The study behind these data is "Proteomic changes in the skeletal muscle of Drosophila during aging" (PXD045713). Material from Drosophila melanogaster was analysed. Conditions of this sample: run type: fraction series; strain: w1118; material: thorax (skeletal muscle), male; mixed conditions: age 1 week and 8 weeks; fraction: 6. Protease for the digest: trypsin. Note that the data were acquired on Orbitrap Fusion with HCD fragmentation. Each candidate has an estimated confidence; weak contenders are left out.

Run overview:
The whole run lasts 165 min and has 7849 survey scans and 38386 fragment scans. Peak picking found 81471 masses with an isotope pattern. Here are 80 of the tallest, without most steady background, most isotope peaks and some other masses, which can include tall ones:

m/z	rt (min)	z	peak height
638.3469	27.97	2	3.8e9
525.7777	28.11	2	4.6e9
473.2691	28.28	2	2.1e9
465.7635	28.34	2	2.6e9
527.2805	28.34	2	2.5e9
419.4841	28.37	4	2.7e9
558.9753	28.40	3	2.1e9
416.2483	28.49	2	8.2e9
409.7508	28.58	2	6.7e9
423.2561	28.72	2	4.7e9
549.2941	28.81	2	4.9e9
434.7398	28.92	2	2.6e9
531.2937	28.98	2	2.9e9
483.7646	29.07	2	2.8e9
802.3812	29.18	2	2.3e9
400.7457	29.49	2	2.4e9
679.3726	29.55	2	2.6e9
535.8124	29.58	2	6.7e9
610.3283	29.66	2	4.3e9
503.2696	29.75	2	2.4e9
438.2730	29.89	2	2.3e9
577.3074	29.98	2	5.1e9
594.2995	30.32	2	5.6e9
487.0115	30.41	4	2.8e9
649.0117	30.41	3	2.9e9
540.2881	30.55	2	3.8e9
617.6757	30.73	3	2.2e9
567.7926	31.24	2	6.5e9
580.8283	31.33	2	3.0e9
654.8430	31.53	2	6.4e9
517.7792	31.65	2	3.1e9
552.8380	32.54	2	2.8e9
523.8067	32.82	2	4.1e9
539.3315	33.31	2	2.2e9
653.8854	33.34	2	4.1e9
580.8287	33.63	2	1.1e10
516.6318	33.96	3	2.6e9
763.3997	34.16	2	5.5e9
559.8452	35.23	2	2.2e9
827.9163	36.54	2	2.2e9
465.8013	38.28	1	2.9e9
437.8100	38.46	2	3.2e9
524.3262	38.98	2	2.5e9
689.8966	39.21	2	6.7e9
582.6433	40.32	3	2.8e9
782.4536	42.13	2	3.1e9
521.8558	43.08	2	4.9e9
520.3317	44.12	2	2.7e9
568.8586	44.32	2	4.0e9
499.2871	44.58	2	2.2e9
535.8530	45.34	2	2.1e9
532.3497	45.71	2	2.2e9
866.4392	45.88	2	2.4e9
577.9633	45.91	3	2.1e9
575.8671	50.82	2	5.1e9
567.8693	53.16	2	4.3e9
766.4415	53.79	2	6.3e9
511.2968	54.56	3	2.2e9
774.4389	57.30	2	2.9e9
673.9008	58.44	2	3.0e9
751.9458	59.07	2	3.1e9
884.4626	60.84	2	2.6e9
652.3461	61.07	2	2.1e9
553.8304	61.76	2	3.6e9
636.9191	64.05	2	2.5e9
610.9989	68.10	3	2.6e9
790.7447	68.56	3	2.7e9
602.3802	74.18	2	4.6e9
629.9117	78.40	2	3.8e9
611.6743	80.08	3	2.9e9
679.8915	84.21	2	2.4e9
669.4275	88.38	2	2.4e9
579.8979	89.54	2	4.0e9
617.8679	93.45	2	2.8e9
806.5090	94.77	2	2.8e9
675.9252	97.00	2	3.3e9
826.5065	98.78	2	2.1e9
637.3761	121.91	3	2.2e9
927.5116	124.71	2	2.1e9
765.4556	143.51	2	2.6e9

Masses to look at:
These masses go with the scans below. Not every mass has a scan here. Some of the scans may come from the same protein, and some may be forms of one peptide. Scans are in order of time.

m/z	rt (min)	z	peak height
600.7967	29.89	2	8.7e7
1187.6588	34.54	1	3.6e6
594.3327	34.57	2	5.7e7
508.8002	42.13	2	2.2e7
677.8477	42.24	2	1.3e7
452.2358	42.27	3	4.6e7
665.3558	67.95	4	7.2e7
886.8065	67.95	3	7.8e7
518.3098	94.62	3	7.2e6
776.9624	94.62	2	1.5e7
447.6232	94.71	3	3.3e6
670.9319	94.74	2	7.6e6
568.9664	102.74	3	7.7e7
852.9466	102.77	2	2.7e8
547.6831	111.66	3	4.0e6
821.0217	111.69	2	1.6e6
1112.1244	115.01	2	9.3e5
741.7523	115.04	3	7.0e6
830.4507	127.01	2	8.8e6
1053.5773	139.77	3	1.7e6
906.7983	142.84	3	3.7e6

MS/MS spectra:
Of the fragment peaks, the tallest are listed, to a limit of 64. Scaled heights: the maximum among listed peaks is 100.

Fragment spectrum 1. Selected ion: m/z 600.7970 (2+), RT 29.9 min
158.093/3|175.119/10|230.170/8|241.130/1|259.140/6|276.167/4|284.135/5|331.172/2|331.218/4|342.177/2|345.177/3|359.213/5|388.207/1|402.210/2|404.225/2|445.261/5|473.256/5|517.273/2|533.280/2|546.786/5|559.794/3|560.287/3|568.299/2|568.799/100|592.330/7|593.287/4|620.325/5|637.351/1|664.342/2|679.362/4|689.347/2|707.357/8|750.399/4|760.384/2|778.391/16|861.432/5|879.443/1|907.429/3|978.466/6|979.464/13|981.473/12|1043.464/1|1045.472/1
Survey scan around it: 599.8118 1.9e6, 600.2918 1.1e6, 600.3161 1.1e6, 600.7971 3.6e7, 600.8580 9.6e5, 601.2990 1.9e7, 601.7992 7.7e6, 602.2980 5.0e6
Fragment ions:
mz,ion
175.119,y1 +R
276.167,y2 +T
359.213,b1 +(+229.16)-E
473.256,b2 +N
620.325,b3 +F
707.357,b4 +S
778.391,b5 +A
158.093,y1-NH3
259.140,y2-NH3
517.273,y5-CH4SO
664.342,y6-CH4SO
689.347,b4-H2O
760.384,b5-H2O
861.432,b6-CH4SO
331.218,a1
445.261,a2
592.330,a3
679.362,a4
750.399,a5
568.799,p-CH4SO++
230.170,cleaved tag
ID: (+229.16)-ENFSAM(+15.99)TR, 99%
From: Malate dehydrogenase (Mdh1, Q8MQS7)

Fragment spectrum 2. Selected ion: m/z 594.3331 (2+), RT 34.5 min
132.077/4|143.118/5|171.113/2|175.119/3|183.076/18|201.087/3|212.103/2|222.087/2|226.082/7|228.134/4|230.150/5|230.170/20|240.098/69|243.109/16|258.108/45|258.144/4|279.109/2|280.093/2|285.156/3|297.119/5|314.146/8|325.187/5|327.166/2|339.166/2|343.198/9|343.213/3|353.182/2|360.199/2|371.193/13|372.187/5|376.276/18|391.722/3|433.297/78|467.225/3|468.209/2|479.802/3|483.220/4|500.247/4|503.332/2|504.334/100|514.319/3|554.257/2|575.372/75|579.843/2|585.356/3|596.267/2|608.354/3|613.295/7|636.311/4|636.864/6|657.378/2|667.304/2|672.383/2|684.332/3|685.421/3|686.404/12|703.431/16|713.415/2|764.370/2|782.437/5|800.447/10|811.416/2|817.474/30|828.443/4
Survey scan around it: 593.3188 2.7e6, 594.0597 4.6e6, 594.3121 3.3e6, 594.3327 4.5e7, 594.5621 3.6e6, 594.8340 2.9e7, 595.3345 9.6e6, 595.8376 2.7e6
Fragment ions:
mz,ion
376.276,y1 +K(+229.16)
433.297,y2 +G
504.334,y3 +A
575.372,y4 +A
703.431,y5 +Q
817.474,y6 +N
201.087,b2 +(+42.01)-AS
258.108,b3 +G
371.193,b4 +I
613.295,b6 +NQ
684.332,b7 +A
686.404,y5-NH3
800.447,y6-NH3
183.076,b2-H2O
240.098,b3-H2O
353.182,b4-H2O
467.225,b5-H2O
468.209,b5-NH3
596.267,b6-NH3
667.304,b7-NH3
343.198,a4
143.118,internal GI-CO
171.113,internal GI
228.134,internal IN
243.109,internal NQ
258.144,internal SGI
285.156,internal GIN
314.146,internal NQA
372.187,internal SGIN
230.170,cleaved tag
ID: (+42.01)-ASGINQAAGK(+229.16), 99%
From: Serine/threonine-protein phosphatase 2A activator (Ptpa, Q9VQQ0)

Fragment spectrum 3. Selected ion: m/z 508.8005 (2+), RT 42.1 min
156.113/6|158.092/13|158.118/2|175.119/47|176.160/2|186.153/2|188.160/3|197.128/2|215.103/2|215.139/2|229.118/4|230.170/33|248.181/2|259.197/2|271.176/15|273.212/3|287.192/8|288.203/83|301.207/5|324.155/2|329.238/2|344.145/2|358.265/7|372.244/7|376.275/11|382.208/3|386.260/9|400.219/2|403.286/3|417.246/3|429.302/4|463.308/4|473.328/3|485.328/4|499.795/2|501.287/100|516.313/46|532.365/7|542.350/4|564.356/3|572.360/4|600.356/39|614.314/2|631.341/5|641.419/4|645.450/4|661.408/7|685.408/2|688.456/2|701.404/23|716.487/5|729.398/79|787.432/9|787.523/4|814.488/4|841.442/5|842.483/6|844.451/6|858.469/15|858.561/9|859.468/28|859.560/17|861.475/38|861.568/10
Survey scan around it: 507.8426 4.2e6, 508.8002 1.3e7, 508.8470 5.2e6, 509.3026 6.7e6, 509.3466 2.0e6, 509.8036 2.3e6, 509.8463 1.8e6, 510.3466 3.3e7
Fragment ions:
mz,ion
175.119,y1 +R
288.203,y2 +L
417.246,y3 +E
516.313,y4 +V
631.341,y5 +D
287.192,b1 +(+229.16)-G
386.260,b2 +V
501.287,b3 +D
600.356,b4 +V
729.398,b5 +E
842.483,b6 +L
158.092,y1-NH3
271.176,y2-NH3
400.219,y3-NH3
614.314,y5-NH3
259.197,a1
358.265,a2
572.360,a4
701.404,a5
814.488,a6
499.795,p-H2O++
215.103,internal VD
229.118,internal VE
344.145,internal DVE
230.170,cleaved tag
ID: (+229.16)-GVDVELR, 99%
From: FI04003p (CG1371-RA, B9EQR0)

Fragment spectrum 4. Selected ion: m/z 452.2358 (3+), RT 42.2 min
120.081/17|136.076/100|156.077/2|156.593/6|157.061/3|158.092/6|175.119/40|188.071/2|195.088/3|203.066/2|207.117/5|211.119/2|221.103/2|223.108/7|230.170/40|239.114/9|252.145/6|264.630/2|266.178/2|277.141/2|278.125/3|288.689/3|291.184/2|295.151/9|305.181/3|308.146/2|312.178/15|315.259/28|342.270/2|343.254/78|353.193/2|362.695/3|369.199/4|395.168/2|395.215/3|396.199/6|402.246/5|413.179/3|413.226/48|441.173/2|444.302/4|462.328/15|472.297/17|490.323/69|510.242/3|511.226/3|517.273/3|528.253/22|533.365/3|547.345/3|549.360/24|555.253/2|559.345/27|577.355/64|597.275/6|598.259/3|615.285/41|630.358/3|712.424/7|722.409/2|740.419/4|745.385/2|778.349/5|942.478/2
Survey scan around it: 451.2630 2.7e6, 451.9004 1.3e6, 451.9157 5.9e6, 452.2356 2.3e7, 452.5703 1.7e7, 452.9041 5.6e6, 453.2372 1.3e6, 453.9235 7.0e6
Fragment ions:
mz,ion
175.119,y1 +R
312.178,y2 +H
156.593,y2++
413.226,y3 +T
207.117,y3++
528.253,y4 +D
264.630,y4++
615.285,y5 +S
308.146,y5++
778.349,y6 +Y
343.254,b1 +(+229.16)-L
490.323,b2 +F
577.355,b3 +S
740.419,b4 +Y
942.478,b6 +SD
158.092,y1-NH3
295.151,y2-NH3
395.215,y3-H2O
396.199,y3-NH3
510.242,y4-H2O
511.226,y4-NH3
597.275,y5-H2O
598.259,y5-NH3
559.345,b3-H2O
722.409,b4-H2O
315.259,a1
462.328,a2
549.360,a3
712.424,a4
203.066,internal SD
211.119,internal TH-CO
221.103,internal TH-H2O
239.114,internal TH
441.173,internal SDTH
120.081,Imm-F
136.076,Imm-Y
230.170,cleaved tag
ID: (+229.16)-LFSYSDTHR, 99%
From: Catalase (Cat, P17336)

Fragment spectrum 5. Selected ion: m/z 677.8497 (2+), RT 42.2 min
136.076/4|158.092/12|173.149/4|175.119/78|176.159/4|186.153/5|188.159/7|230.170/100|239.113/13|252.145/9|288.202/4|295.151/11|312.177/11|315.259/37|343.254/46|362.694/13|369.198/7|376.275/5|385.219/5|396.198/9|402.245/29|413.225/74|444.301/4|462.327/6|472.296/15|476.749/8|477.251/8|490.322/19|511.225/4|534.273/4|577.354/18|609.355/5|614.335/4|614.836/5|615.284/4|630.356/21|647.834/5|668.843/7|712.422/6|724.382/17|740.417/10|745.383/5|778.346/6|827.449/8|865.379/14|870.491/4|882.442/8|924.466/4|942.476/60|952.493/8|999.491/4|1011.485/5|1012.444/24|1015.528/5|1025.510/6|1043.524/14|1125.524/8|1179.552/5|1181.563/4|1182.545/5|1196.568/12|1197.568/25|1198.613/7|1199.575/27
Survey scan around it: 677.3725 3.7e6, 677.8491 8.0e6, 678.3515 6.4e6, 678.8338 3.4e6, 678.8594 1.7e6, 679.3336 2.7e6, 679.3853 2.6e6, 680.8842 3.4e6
Same neutral mass as scan 4, at another charge and at about the same time. The peaks in common include that scan's b3, b4, b6, y1, y2, y3, y5 and y6.
Fragment ions:
mz,ion
175.119,y1 +R
312.177,y2 +H
413.225,y3 +T
615.284,y5 +SD
778.346,y6 +Y
865.379,y7 +S
1012.444,y8 +F
343.254,b1 +(+229.16)-L
490.322,b2 +F
577.354,b3 +S
740.417,b4 +Y
827.449,b5 +S
942.476,b6 +D
1043.524,b7 +T
158.092,y1-NH3
295.151,y2-NH3
396.198,y3-NH3
511.225,y4-NH3
924.466,b6-H2O
1025.510,b7-H2O
315.259,a1
462.327,a2
712.422,a4
1015.528,a7
668.843,p-H2O++
239.113,internal TH
136.076,Imm-Y
230.170,cleaved tag
ID: (+229.16)-LFSYSDTHR, 99%
From: Catalase (Cat, P17336)

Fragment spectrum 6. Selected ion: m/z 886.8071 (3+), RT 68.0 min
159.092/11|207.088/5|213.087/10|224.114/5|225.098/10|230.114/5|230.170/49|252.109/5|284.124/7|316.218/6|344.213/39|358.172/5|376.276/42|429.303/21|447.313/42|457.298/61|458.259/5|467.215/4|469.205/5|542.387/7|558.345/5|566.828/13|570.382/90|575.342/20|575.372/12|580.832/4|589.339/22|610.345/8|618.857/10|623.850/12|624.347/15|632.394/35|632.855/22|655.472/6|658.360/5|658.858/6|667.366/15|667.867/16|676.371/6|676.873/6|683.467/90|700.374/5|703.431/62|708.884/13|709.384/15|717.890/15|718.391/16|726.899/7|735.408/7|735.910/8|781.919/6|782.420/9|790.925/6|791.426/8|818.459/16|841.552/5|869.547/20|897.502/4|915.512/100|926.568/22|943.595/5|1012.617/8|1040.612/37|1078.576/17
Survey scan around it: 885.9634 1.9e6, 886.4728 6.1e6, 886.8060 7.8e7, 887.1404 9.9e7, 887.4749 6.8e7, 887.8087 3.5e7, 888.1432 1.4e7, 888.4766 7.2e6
Fragment ions:
mz,ion
376.276,y1 +K(+229.16)
447.313,y2 +A
575.372,y3 +Q
632.394,y4 +G
703.431,y5 +A
818.459,y6 +D
915.512,y7 +P
458.259,y7++
1078.576,y8 +Y
344.213,b1 +(+229.16)-N
457.298,b2 +I
570.382,b3 +I
683.467,b4 +I
869.547,b5 +W
926.568,b6 +G
1040.612,b7 +N
589.339,b8++ +H
632.855,b9++ +S
676.371,b10++ +S
726.899,b11++ +T
790.925,b12++ +Q
558.345,y3-NH3
897.502,y7-H2O
623.850,b9-H2O++
624.347,b9-NH3++
667.366,b10-H2O++
717.890,b11-H2O++
781.919,b12-H2O++
316.218,a1
429.303,a2
542.387,a3
655.472,a4
841.552,a5
1012.617,a7
207.088,internal HS-H2O
213.087,internal PD
224.114,internal NH-CO
225.098,internal HS
230.114,internal TQ
252.109,internal NH
284.124,internal PDA
469.205,internal PDAGQ
159.092,Imm-W
230.170,cleaved tag
667.867,b10-H2O++ M+1
676.873,b10++ M+1
718.391,b11-H2O++ M+1
782.420,b12-H2O++ M+1
791.426,b12++ M+1
ID: (+229.16)-NIIIWGNHSSTQYPDAGQAK(+229.16), 99%
From: Malate dehydrogenase (Mdh1, Q8MQS7)

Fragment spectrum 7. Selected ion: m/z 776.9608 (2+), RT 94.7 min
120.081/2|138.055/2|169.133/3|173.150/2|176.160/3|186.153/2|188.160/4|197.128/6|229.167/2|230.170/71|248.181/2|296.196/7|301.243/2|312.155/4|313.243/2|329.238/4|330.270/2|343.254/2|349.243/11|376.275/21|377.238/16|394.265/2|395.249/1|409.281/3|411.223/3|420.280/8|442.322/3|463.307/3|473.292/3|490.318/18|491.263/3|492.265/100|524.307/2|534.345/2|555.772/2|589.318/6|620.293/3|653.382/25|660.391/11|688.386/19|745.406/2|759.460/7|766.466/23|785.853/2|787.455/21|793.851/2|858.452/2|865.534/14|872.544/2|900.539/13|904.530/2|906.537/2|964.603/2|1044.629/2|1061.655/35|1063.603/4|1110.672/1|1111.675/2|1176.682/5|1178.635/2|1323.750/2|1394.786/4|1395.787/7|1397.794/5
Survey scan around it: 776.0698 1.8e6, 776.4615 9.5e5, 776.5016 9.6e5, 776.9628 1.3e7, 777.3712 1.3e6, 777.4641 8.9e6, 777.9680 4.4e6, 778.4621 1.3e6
Fragment ions:
mz,ion
376.275,y1 +K(+229.16)
490.318,y2 +N
653.382,y3 +Y
766.466,y4 +L
865.534,y5 +V
964.603,y6 +V
1061.655,y7 +P
1176.682,y8 +D
377.238,b1 +(+229.16)-F
492.265,b2 +D
589.318,b3 +P
688.386,b4 +V
787.455,b5 +V
900.539,b6 +L
1063.603,b7 +Y
473.292,y2-NH3
1044.629,y7-NH3
349.243,a1
660.391,a4
759.460,a5
872.544,a6
169.133,internal PV-CO
197.128,internal PV
296.196,internal PVV
312.155,internal DPV
409.281,internal PVVL
411.223,internal DPVV
120.081,Imm-F
230.170,cleaved tag
ID: (+229.16)-FDPVVLYNK(+229.16), 99%
From: Inwardly rectifying potassium channel 2, isoform D (Irk2, A0A0B4LHI9)

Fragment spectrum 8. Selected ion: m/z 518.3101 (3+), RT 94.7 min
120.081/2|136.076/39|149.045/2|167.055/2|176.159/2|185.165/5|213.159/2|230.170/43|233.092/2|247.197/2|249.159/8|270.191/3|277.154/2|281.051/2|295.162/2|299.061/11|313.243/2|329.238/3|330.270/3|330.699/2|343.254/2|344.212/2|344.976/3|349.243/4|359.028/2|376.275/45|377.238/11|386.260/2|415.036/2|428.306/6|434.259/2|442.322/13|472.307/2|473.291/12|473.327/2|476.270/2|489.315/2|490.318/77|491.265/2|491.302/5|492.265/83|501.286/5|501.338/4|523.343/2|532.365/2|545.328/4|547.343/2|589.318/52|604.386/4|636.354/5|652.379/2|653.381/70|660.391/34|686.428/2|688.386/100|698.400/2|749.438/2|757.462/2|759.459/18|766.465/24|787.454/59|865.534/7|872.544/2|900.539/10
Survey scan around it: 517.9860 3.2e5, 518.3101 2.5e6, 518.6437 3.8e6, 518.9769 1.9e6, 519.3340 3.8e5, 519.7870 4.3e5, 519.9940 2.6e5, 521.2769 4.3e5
The same neutral mass as scan 7, in a different charge state and at about the same time. Recurring here: scan 7's b4, b5, b6, y1, y2, y3, y4 and y5.
Fragment ions:
mz,ion
376.275,y1 +K(+229.16)
490.318,y2 +N
653.381,y3 +Y
766.465,y4 +L
865.534,y5 +V
377.238,b1 +(+229.16)-F
492.265,b2 +D
589.318,b3 +P
688.386,b4 +V
787.454,b5 +V
900.539,b6 +L
472.307,y2-H2O
473.291,y2-NH3
636.354,y3-NH3
749.438,y4-NH3
349.243,a1
660.391,a4
759.459,a5
872.544,a6
185.165,internal VL-CO
213.159,internal VL
249.159,internal LY-CO
277.154,internal LY
120.081,Imm-F
136.076,Imm-Y
230.170,cleaved tag
ID: (+229.16)-FDPVVLYNK(+229.16), 99%
From: Inwardly rectifying potassium channel 2, isoform D (Irk2, A0A0B4LHI9)

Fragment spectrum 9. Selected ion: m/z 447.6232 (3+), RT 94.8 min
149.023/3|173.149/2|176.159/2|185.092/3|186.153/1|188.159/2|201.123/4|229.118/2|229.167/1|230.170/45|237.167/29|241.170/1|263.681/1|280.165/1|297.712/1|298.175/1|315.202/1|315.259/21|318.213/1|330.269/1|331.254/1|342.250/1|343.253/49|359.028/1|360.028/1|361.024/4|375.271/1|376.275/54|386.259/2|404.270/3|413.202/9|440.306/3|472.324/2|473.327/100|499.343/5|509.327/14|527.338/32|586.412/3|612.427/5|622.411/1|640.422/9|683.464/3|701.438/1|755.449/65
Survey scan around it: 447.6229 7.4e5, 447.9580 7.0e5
Fragment ions:
mz,ion
376.275,y1 +K(+229.16)
473.327,y2 +P
237.167,y2++
586.412,y3 +L
701.438,y4 +D
343.253,b1 +(+229.16)-L
440.306,b2 +P
527.338,b3 +S
640.422,b4 +L
755.449,b5 +D
509.327,b3-H2O
622.411,b4-H2O
315.259,a1
499.343,a3
612.427,a4
185.092,internal PS
201.123,internal SL
229.118,internal LD
280.165,internal PSL-H2O
298.175,internal PSL
413.202,internal PSLD
230.170,cleaved tag
ID: (+229.16)-LPSLDLPK(+229.16), 99%
From: Elongation factor Tu, mitochondrial (mEFTu2, Q7K3V6)

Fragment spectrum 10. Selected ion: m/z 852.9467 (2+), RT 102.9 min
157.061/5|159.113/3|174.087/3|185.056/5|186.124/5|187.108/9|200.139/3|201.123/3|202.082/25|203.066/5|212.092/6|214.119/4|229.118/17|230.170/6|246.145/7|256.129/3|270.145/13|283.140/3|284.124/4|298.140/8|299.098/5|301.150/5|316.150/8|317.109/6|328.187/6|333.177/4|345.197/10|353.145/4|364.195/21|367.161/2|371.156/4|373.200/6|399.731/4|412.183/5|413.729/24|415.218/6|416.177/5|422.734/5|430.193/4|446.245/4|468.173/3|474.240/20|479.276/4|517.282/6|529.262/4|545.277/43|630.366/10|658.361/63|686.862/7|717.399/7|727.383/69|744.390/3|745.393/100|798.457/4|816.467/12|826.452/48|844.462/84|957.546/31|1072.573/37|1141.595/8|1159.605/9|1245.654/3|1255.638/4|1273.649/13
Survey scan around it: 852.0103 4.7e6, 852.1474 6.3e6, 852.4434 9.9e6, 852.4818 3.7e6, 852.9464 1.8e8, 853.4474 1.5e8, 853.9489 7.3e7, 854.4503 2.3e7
Fragment ions:
mz,ion
246.145,y2 +NL
333.177,y3 +S
345.197,b1 +(+229.16)-D
474.240,b2 +E
545.277,b3 +A
658.361,b4 +L
745.393,b5 +S
844.462,b6 +V
957.546,b7 +L
1072.573,b8 +D
1159.605,b9 +S
1273.649,b10 +N
229.118,y2-NH3
316.150,y3-NH3
415.218,y4-NH3
529.262,y5-NH3
727.383,b5-H2O
826.452,b6-H2O
1141.595,b9-H2O
1255.638,b10-H2O
446.245,a2
517.282,a3
630.366,a4
717.399,a5
816.467,a6
1245.654,a10
159.113,internal SV-CO
174.087,internal SN-CO
185.056,internal DS-H2O
186.124,internal NV-CO
187.108,internal SV
201.123,internal LS
202.082,internal SN
203.066,internal DS
214.119,internal NV
283.140,internal SNV-H2O
299.098,internal DSN-H2O
301.150,internal SNV
317.109,internal DSN
328.187,internal VLD
416.177,internal DSNV
430.193,internal LDSN
230.170,cleaved tag
ID: (+229.16)-DEALSVLDSNVSNL, 99%
From: Malate dehydrogenase (Mdh1, Q8MQS7)

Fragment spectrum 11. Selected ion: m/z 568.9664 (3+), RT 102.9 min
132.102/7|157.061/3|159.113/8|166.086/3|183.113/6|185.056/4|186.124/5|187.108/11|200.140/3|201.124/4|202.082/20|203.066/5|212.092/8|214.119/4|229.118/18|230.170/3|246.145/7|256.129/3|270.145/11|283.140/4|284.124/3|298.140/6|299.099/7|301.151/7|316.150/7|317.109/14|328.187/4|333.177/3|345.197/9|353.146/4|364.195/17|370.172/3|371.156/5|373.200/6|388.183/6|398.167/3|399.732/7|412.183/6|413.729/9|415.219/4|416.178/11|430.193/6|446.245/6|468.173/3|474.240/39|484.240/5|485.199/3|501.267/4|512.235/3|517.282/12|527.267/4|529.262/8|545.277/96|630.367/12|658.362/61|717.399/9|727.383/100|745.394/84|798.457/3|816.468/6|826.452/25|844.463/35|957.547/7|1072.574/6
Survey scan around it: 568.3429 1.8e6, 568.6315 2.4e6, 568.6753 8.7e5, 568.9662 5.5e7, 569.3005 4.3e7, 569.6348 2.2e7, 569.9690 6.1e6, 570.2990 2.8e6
The same neutral mass as scan 10, in a different charge state and at about the same time. Shared peaks include that scan's b3, b4, b5, b6, b7, b8, y2 and y3.
Fragment ions:
mz,ion
132.102,y1 +L
246.145,y2 +N
333.177,y3 +S
345.197,b1 +(+229.16)-D
474.240,b2 +E
545.277,b3 +A
658.362,b4 +L
745.394,b5 +S
844.463,b6 +V
957.547,b7 +L
1072.574,b8 +D
229.118,y2-NH3
316.150,y3-NH3
415.219,y4-NH3
529.262,y5-NH3
527.267,b3-H2O
727.383,b5-H2O
826.452,b6-H2O
446.245,a2
517.282,a3
630.367,a4
717.399,a5
816.468,a6
159.113,internal SV-CO
183.113,internal LS-H2O
185.056,internal DS-H2O
186.124,internal NV-CO
187.108,internal SV
201.124,internal LS
202.082,internal SN
203.066,internal DS
214.119,internal NV
283.140,internal SNV-H2O
299.099,internal DSN-H2O
301.151,internal SNV
317.109,internal DSN
328.187,internal VLD
388.183,internal SNVS
416.178,internal DSNV
430.193,internal LDSN
230.170,cleaved tag
ID: (+229.16)-DEALSVLDSNVSNL, 99%
From: Malate dehydrogenase (Mdh1, Q8MQS7)

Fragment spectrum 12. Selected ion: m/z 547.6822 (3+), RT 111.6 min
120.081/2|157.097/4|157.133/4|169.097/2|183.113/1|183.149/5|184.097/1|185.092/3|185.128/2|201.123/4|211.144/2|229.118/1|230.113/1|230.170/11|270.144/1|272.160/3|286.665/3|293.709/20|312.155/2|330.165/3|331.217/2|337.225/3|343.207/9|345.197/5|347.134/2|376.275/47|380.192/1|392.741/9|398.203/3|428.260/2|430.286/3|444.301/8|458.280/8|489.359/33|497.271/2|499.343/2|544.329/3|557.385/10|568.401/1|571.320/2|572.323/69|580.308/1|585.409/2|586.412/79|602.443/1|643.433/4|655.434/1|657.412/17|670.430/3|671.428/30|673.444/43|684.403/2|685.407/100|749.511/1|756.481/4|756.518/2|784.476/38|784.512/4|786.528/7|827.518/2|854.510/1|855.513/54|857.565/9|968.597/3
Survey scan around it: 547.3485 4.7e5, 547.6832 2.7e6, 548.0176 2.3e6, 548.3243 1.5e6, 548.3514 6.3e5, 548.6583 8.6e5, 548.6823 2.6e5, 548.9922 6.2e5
Fragment ions:
mz,ion
376.275,y1 +K(+229.16)
489.359,y2 +L
586.412,y3 +P
293.709,y3++
673.444,y4 +S
337.225,y4++
786.528,y5 +I
857.565,y6 +A
345.197,b1 +(+229.16)-D
458.280,b2 +I
572.323,b3 +N
685.407,b4 +L
784.476,b5 +V
855.513,b6 +A
968.597,b7 +I
568.401,y3-H2O
655.434,y4-H2O
430.286,a2
544.329,a3
657.412,a4
756.481,a5
827.518,a6
157.097,internal SP-CO
157.133,internal AI-CO
183.113,internal IS-H2O
183.149,internal PL-CO
185.092,internal SP
185.128,internal AI
201.123,internal IS
211.144,internal PL
272.160,internal AIS
230.170,cleaved tag
ID: (+229.16)-DINLVAISPLK(+229.16), 99%
From: FI04003p (CG1371-RA, B9EQR0)

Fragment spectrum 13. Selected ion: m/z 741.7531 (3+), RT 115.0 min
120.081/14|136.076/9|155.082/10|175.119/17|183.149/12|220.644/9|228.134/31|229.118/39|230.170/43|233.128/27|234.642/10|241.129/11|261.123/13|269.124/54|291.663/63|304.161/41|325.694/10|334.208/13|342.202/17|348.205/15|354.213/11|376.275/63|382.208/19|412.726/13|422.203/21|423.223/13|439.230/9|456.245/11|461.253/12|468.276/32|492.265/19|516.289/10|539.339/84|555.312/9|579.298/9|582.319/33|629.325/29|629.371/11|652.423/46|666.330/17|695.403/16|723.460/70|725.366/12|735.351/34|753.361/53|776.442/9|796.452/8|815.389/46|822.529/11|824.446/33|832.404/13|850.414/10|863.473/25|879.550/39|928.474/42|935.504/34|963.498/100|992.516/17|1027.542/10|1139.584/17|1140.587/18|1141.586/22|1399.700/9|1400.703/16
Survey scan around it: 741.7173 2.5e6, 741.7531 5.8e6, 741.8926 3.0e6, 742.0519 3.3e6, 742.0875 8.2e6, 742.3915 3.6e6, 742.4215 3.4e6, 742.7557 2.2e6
Fragment ions:
mz,ion
376.275,y1 +K(+229.16)
539.339,y2 +Y
652.423,y3 +L
723.460,y4 +A
822.529,y5 +V
879.550,y6 +G
492.265,b2 +(+229.16)-FD
579.298,b3 +S
666.330,b4 +S
753.361,b5 +S
850.414,b6 +P
963.498,b7 +L
735.351,b5-H2O
832.404,b6-H2O
725.366,a5
935.504,a7
228.134,internal GVA
269.124,internal PGN
382.208,internal LPGN
439.230,internal PGNLG
120.081,Imm-F
136.076,Imm-Y
230.170,cleaved tag
ID: (+229.16)-FDSSSPLPGNLGVALYK(+229.16), 99%
From: FI04003p (CG1371-RA, B9EQR0)
Likely interfering peptide: (+229.16)-THNLEPYFESFINNLR, charge 3, m/z 741.72; its peaks: y1 175.119, b2 468.276, y4 516.289, b3 582.319, y5 629.371, b4 695.403, y6 776.442, b5 824.446, y7 863.473, y8 992.516, y9 1139.584, y11 1399.700

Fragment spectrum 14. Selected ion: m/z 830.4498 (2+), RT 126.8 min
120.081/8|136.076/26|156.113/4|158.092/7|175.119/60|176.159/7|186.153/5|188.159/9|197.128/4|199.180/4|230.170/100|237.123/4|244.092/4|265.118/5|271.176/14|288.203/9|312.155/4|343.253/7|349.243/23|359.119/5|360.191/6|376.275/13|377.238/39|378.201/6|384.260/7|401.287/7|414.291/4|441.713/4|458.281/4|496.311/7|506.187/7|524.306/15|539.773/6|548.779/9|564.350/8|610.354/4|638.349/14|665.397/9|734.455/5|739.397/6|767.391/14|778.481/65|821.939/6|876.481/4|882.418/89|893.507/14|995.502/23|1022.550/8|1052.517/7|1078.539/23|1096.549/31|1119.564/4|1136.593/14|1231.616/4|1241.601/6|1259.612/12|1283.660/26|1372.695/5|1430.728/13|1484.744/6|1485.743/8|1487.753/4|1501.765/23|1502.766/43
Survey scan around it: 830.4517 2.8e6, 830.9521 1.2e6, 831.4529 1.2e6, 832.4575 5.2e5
Fragment ions:
mz,ion
175.119,y1 +R
288.203,y2 +L
401.287,y3 +L
564.350,y4 +Y
665.397,y5 +T
778.481,y6 +I
893.507,y7 +D
1022.550,y8 +E
1136.593,y9 +N
1283.660,y10 +F
377.238,b1 +(+229.16)-F
524.306,b2 +F
638.349,b3 +N
767.391,b4 +E
882.418,b5 +D
995.502,b6 +I
1096.549,b7 +T
1259.612,b8 +Y
1372.695,b9 +L
158.092,y1-NH3
271.176,y2-NH3
384.260,y3-NH3
876.481,y7-NH3
1119.564,y9-NH3
1078.539,b7-H2O
1241.601,b8-H2O
349.243,a1
496.311,a2
610.354,a3
739.397,a4
1231.616,a8
821.939,p-NH3++
237.123,internal TY-CO
244.092,internal NE
265.118,internal TY
359.119,internal NED
360.191,internal ITY-H2O
378.201,internal ITY
506.187,internal FNED
120.081,Imm-F
136.076,Imm-Y
230.170,cleaved tag
ID: (+229.16)-FFNEDITYLLR, 99%
From: SUMO-activating enzyme subunit (Uba2, Q7KJV6)

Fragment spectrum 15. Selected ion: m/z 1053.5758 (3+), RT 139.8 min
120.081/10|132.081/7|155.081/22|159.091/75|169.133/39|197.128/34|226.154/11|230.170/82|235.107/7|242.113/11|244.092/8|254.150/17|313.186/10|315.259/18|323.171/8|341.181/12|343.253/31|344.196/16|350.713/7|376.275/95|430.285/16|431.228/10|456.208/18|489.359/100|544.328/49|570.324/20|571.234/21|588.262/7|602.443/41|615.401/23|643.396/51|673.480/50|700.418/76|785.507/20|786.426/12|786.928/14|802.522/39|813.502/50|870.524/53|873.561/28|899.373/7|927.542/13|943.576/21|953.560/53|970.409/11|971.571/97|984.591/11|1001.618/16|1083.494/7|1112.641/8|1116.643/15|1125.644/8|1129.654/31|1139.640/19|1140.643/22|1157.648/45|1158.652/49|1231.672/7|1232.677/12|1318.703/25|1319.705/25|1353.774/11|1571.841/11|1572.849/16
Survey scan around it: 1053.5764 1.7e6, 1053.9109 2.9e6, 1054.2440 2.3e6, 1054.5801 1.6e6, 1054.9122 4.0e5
Fragment ions:
mz,ion
376.275,y1 +K(+229.16)
489.359,y2 +L
602.443,y3 +I
673.480,y4 +A
802.522,y5 +E
873.561,y6 +A
1001.618,y7 +Q
1116.643,y8 +D
1231.672,y9 +D
1318.703,y10 +S
1571.841,y13 +PGV
786.426,y13++
343.253,b1 +(+229.16)-I
430.285,b2 +S
544.328,b3 +N
643.396,b4 +V
700.418,b5 +G
813.502,b6 +L
870.524,b7 +G
971.571,b8 +T
1157.648,b9 +W
1353.774,b11 +PV
984.591,y7-NH3
953.560,b8-H2O
1139.640,b9-H2O
315.259,a1
615.401,a4
785.507,a6
943.576,a8
1129.654,a9
155.081,internal PG
169.133,internal PV-CO
197.128,internal PV
235.107,internal FS
242.113,internal SPG
244.092,internal DQ
254.150,internal PGV
341.181,internal SPGV
344.196,internal PVF
431.228,internal PVFS
456.208,internal PGVSD
571.234,internal PGVSDD
120.081,Imm-F
159.091,Imm-W
230.170,cleaved tag
786.928,y13++ M+1
1140.643,b9-H2O M+1
1158.652,b9 M+1
1319.705,y10 M+1
1572.849,y13 M+1
ID: (+229.16)-ISNVGLGTWPVFSPGVSDDQAEAILK(+229.16), 99%
From: Hyperkinetic, isoform M (Hk, M9PHI0)

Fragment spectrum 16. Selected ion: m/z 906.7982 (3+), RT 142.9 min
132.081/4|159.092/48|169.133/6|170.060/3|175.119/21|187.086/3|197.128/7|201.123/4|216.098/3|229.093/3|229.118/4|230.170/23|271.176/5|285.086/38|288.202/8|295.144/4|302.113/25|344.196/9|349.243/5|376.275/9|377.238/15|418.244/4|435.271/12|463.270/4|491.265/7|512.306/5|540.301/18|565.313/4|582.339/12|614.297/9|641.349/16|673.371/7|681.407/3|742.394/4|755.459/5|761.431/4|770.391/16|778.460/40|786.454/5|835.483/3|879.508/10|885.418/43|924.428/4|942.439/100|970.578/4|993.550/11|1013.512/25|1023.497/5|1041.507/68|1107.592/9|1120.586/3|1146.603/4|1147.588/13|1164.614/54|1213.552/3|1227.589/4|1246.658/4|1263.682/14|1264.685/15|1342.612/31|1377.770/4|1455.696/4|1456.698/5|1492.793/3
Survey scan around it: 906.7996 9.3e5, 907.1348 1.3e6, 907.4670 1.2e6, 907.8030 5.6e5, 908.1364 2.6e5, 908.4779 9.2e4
Fragment ions:
mz,ion
175.119,y1 +R
288.202,y2 +I
435.271,y3 +F
582.339,y4 +F
681.407,y5 +V
778.460,y6 +P
879.508,y7 +T
993.550,y8 +N
1107.592,y9 +N
1164.614,y10 +G
1263.682,y11 +V
377.238,b1 +(+229.16)-F
540.301,b2 +Y
641.349,b3 +T
770.391,b4 +E
885.418,b5 +D
942.439,b6 +G
1041.507,b7 +V
1227.589,b8 +W
1342.612,b9 +D
1455.696,b10 +L
271.176,y2-NH3
418.244,y3-NH3
565.313,y4-NH3
761.431,y6-NH3
1146.603,y10-H2O
1147.588,y10-NH3
1246.658,y11-NH3
924.428,b6-H2O
1023.497,b7-H2O
349.243,a1
512.306,a2
742.394,a4
1013.512,a7
169.133,internal PV-CO
197.128,internal PV
201.123,internal DL-CO
216.098,internal NT
229.093,internal NN
229.118,internal DL
295.144,internal FF
302.113,internal WD
344.196,internal PVF
491.265,internal PVFF
159.092,Imm-W
230.170,cleaved tag
1264.685,y11 M+1
1456.698,b10 M+1
ID: (+229.16)-FYTEDGVWDLVGNNTPVFFIR, 99%
From: Catalase (Cat, P17336)

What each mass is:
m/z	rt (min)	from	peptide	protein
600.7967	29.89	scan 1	(+229.16)-ENFSAM(+15.99)TR	Mdh1
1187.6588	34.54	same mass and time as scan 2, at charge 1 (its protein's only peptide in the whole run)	(+42.01)-ASGINQAAGK(+229.16)	Ptpa (rests on one peptide)
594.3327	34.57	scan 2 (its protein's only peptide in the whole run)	(+42.01)-ASGINQAAGK(+229.16)	Ptpa (rests on one peptide)
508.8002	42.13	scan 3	(+229.16)-GVDVELR	FI04003p (B9EQR0)
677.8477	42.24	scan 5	(+229.16)-LFSYSDTHR	Cat
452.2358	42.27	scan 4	(+229.16)-LFSYSDTHR	Cat
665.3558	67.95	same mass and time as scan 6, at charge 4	(+229.16)-NIIIWGNHSSTQYPDAGQAK(+229.16)	Mdh1
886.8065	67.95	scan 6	(+229.16)-NIIIWGNHSSTQYPDAGQAK(+229.16)	Mdh1
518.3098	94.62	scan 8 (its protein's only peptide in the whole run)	(+229.16)-FDPVVLYNK(+229.16)	Irk2 (rests on one peptide)
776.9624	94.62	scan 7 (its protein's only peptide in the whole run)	(+229.16)-FDPVVLYNK(+229.16)	Irk2 (rests on one peptide)
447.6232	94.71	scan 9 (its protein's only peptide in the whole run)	(+229.16)-LPSLDLPK(+229.16)	mEFTu2 (rests on one peptide)
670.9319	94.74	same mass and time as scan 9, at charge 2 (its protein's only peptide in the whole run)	(+229.16)-LPSLDLPK(+229.16)	mEFTu2 (rests on one peptide)
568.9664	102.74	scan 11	(+229.16)-DEALSVLDSNVSNL	Mdh1
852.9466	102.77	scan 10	(+229.16)-DEALSVLDSNVSNL	Mdh1
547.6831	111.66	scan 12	(+229.16)-DINLVAISPLK(+229.16)	FI04003p (B9EQR0)
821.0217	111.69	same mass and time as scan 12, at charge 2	(+229.16)-DINLVAISPLK(+229.16)	FI04003p (B9EQR0)
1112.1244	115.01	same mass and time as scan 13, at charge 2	(+229.16)-FDSSSPLPGNLGVALYK(+229.16)	FI04003p (B9EQR0)
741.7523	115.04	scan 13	(+229.16)-FDSSSPLPGNLGVALYK(+229.16)	FI04003p (B9EQR0)
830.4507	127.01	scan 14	(+229.16)-FFNEDITYLLR	Uba2
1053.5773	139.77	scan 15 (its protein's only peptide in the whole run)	(+229.16)-ISNVGLGTWPVFSPGVSDDQAEAILK(+229.16)	Hyperkinetic, isoform M (M9PHI0) (rests on one peptide)
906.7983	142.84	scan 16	(+229.16)-FYTEDGVWDLVGNNTPVFFIR	Cat

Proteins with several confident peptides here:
- Scans 1, 6, 10 and 11: 3 peptides of Malate dehydrogenase (Mdh1, Q8MQS7). These scans cover residues 150-157, 180-199 and 324-337 of its 337 residues.
- Scans 3, 12 and 13: 3 peptides of FI04003p (CG1371-RA, B9EQR0). These scans cover residues 136-142, 212-228 and 997-1007 of its 1200 residues.
- Scans 4, 5 and 16: 2 peptides of Catalase (Cat, P17336). These scans cover residues 134-154 and 353-361 of its 506 residues.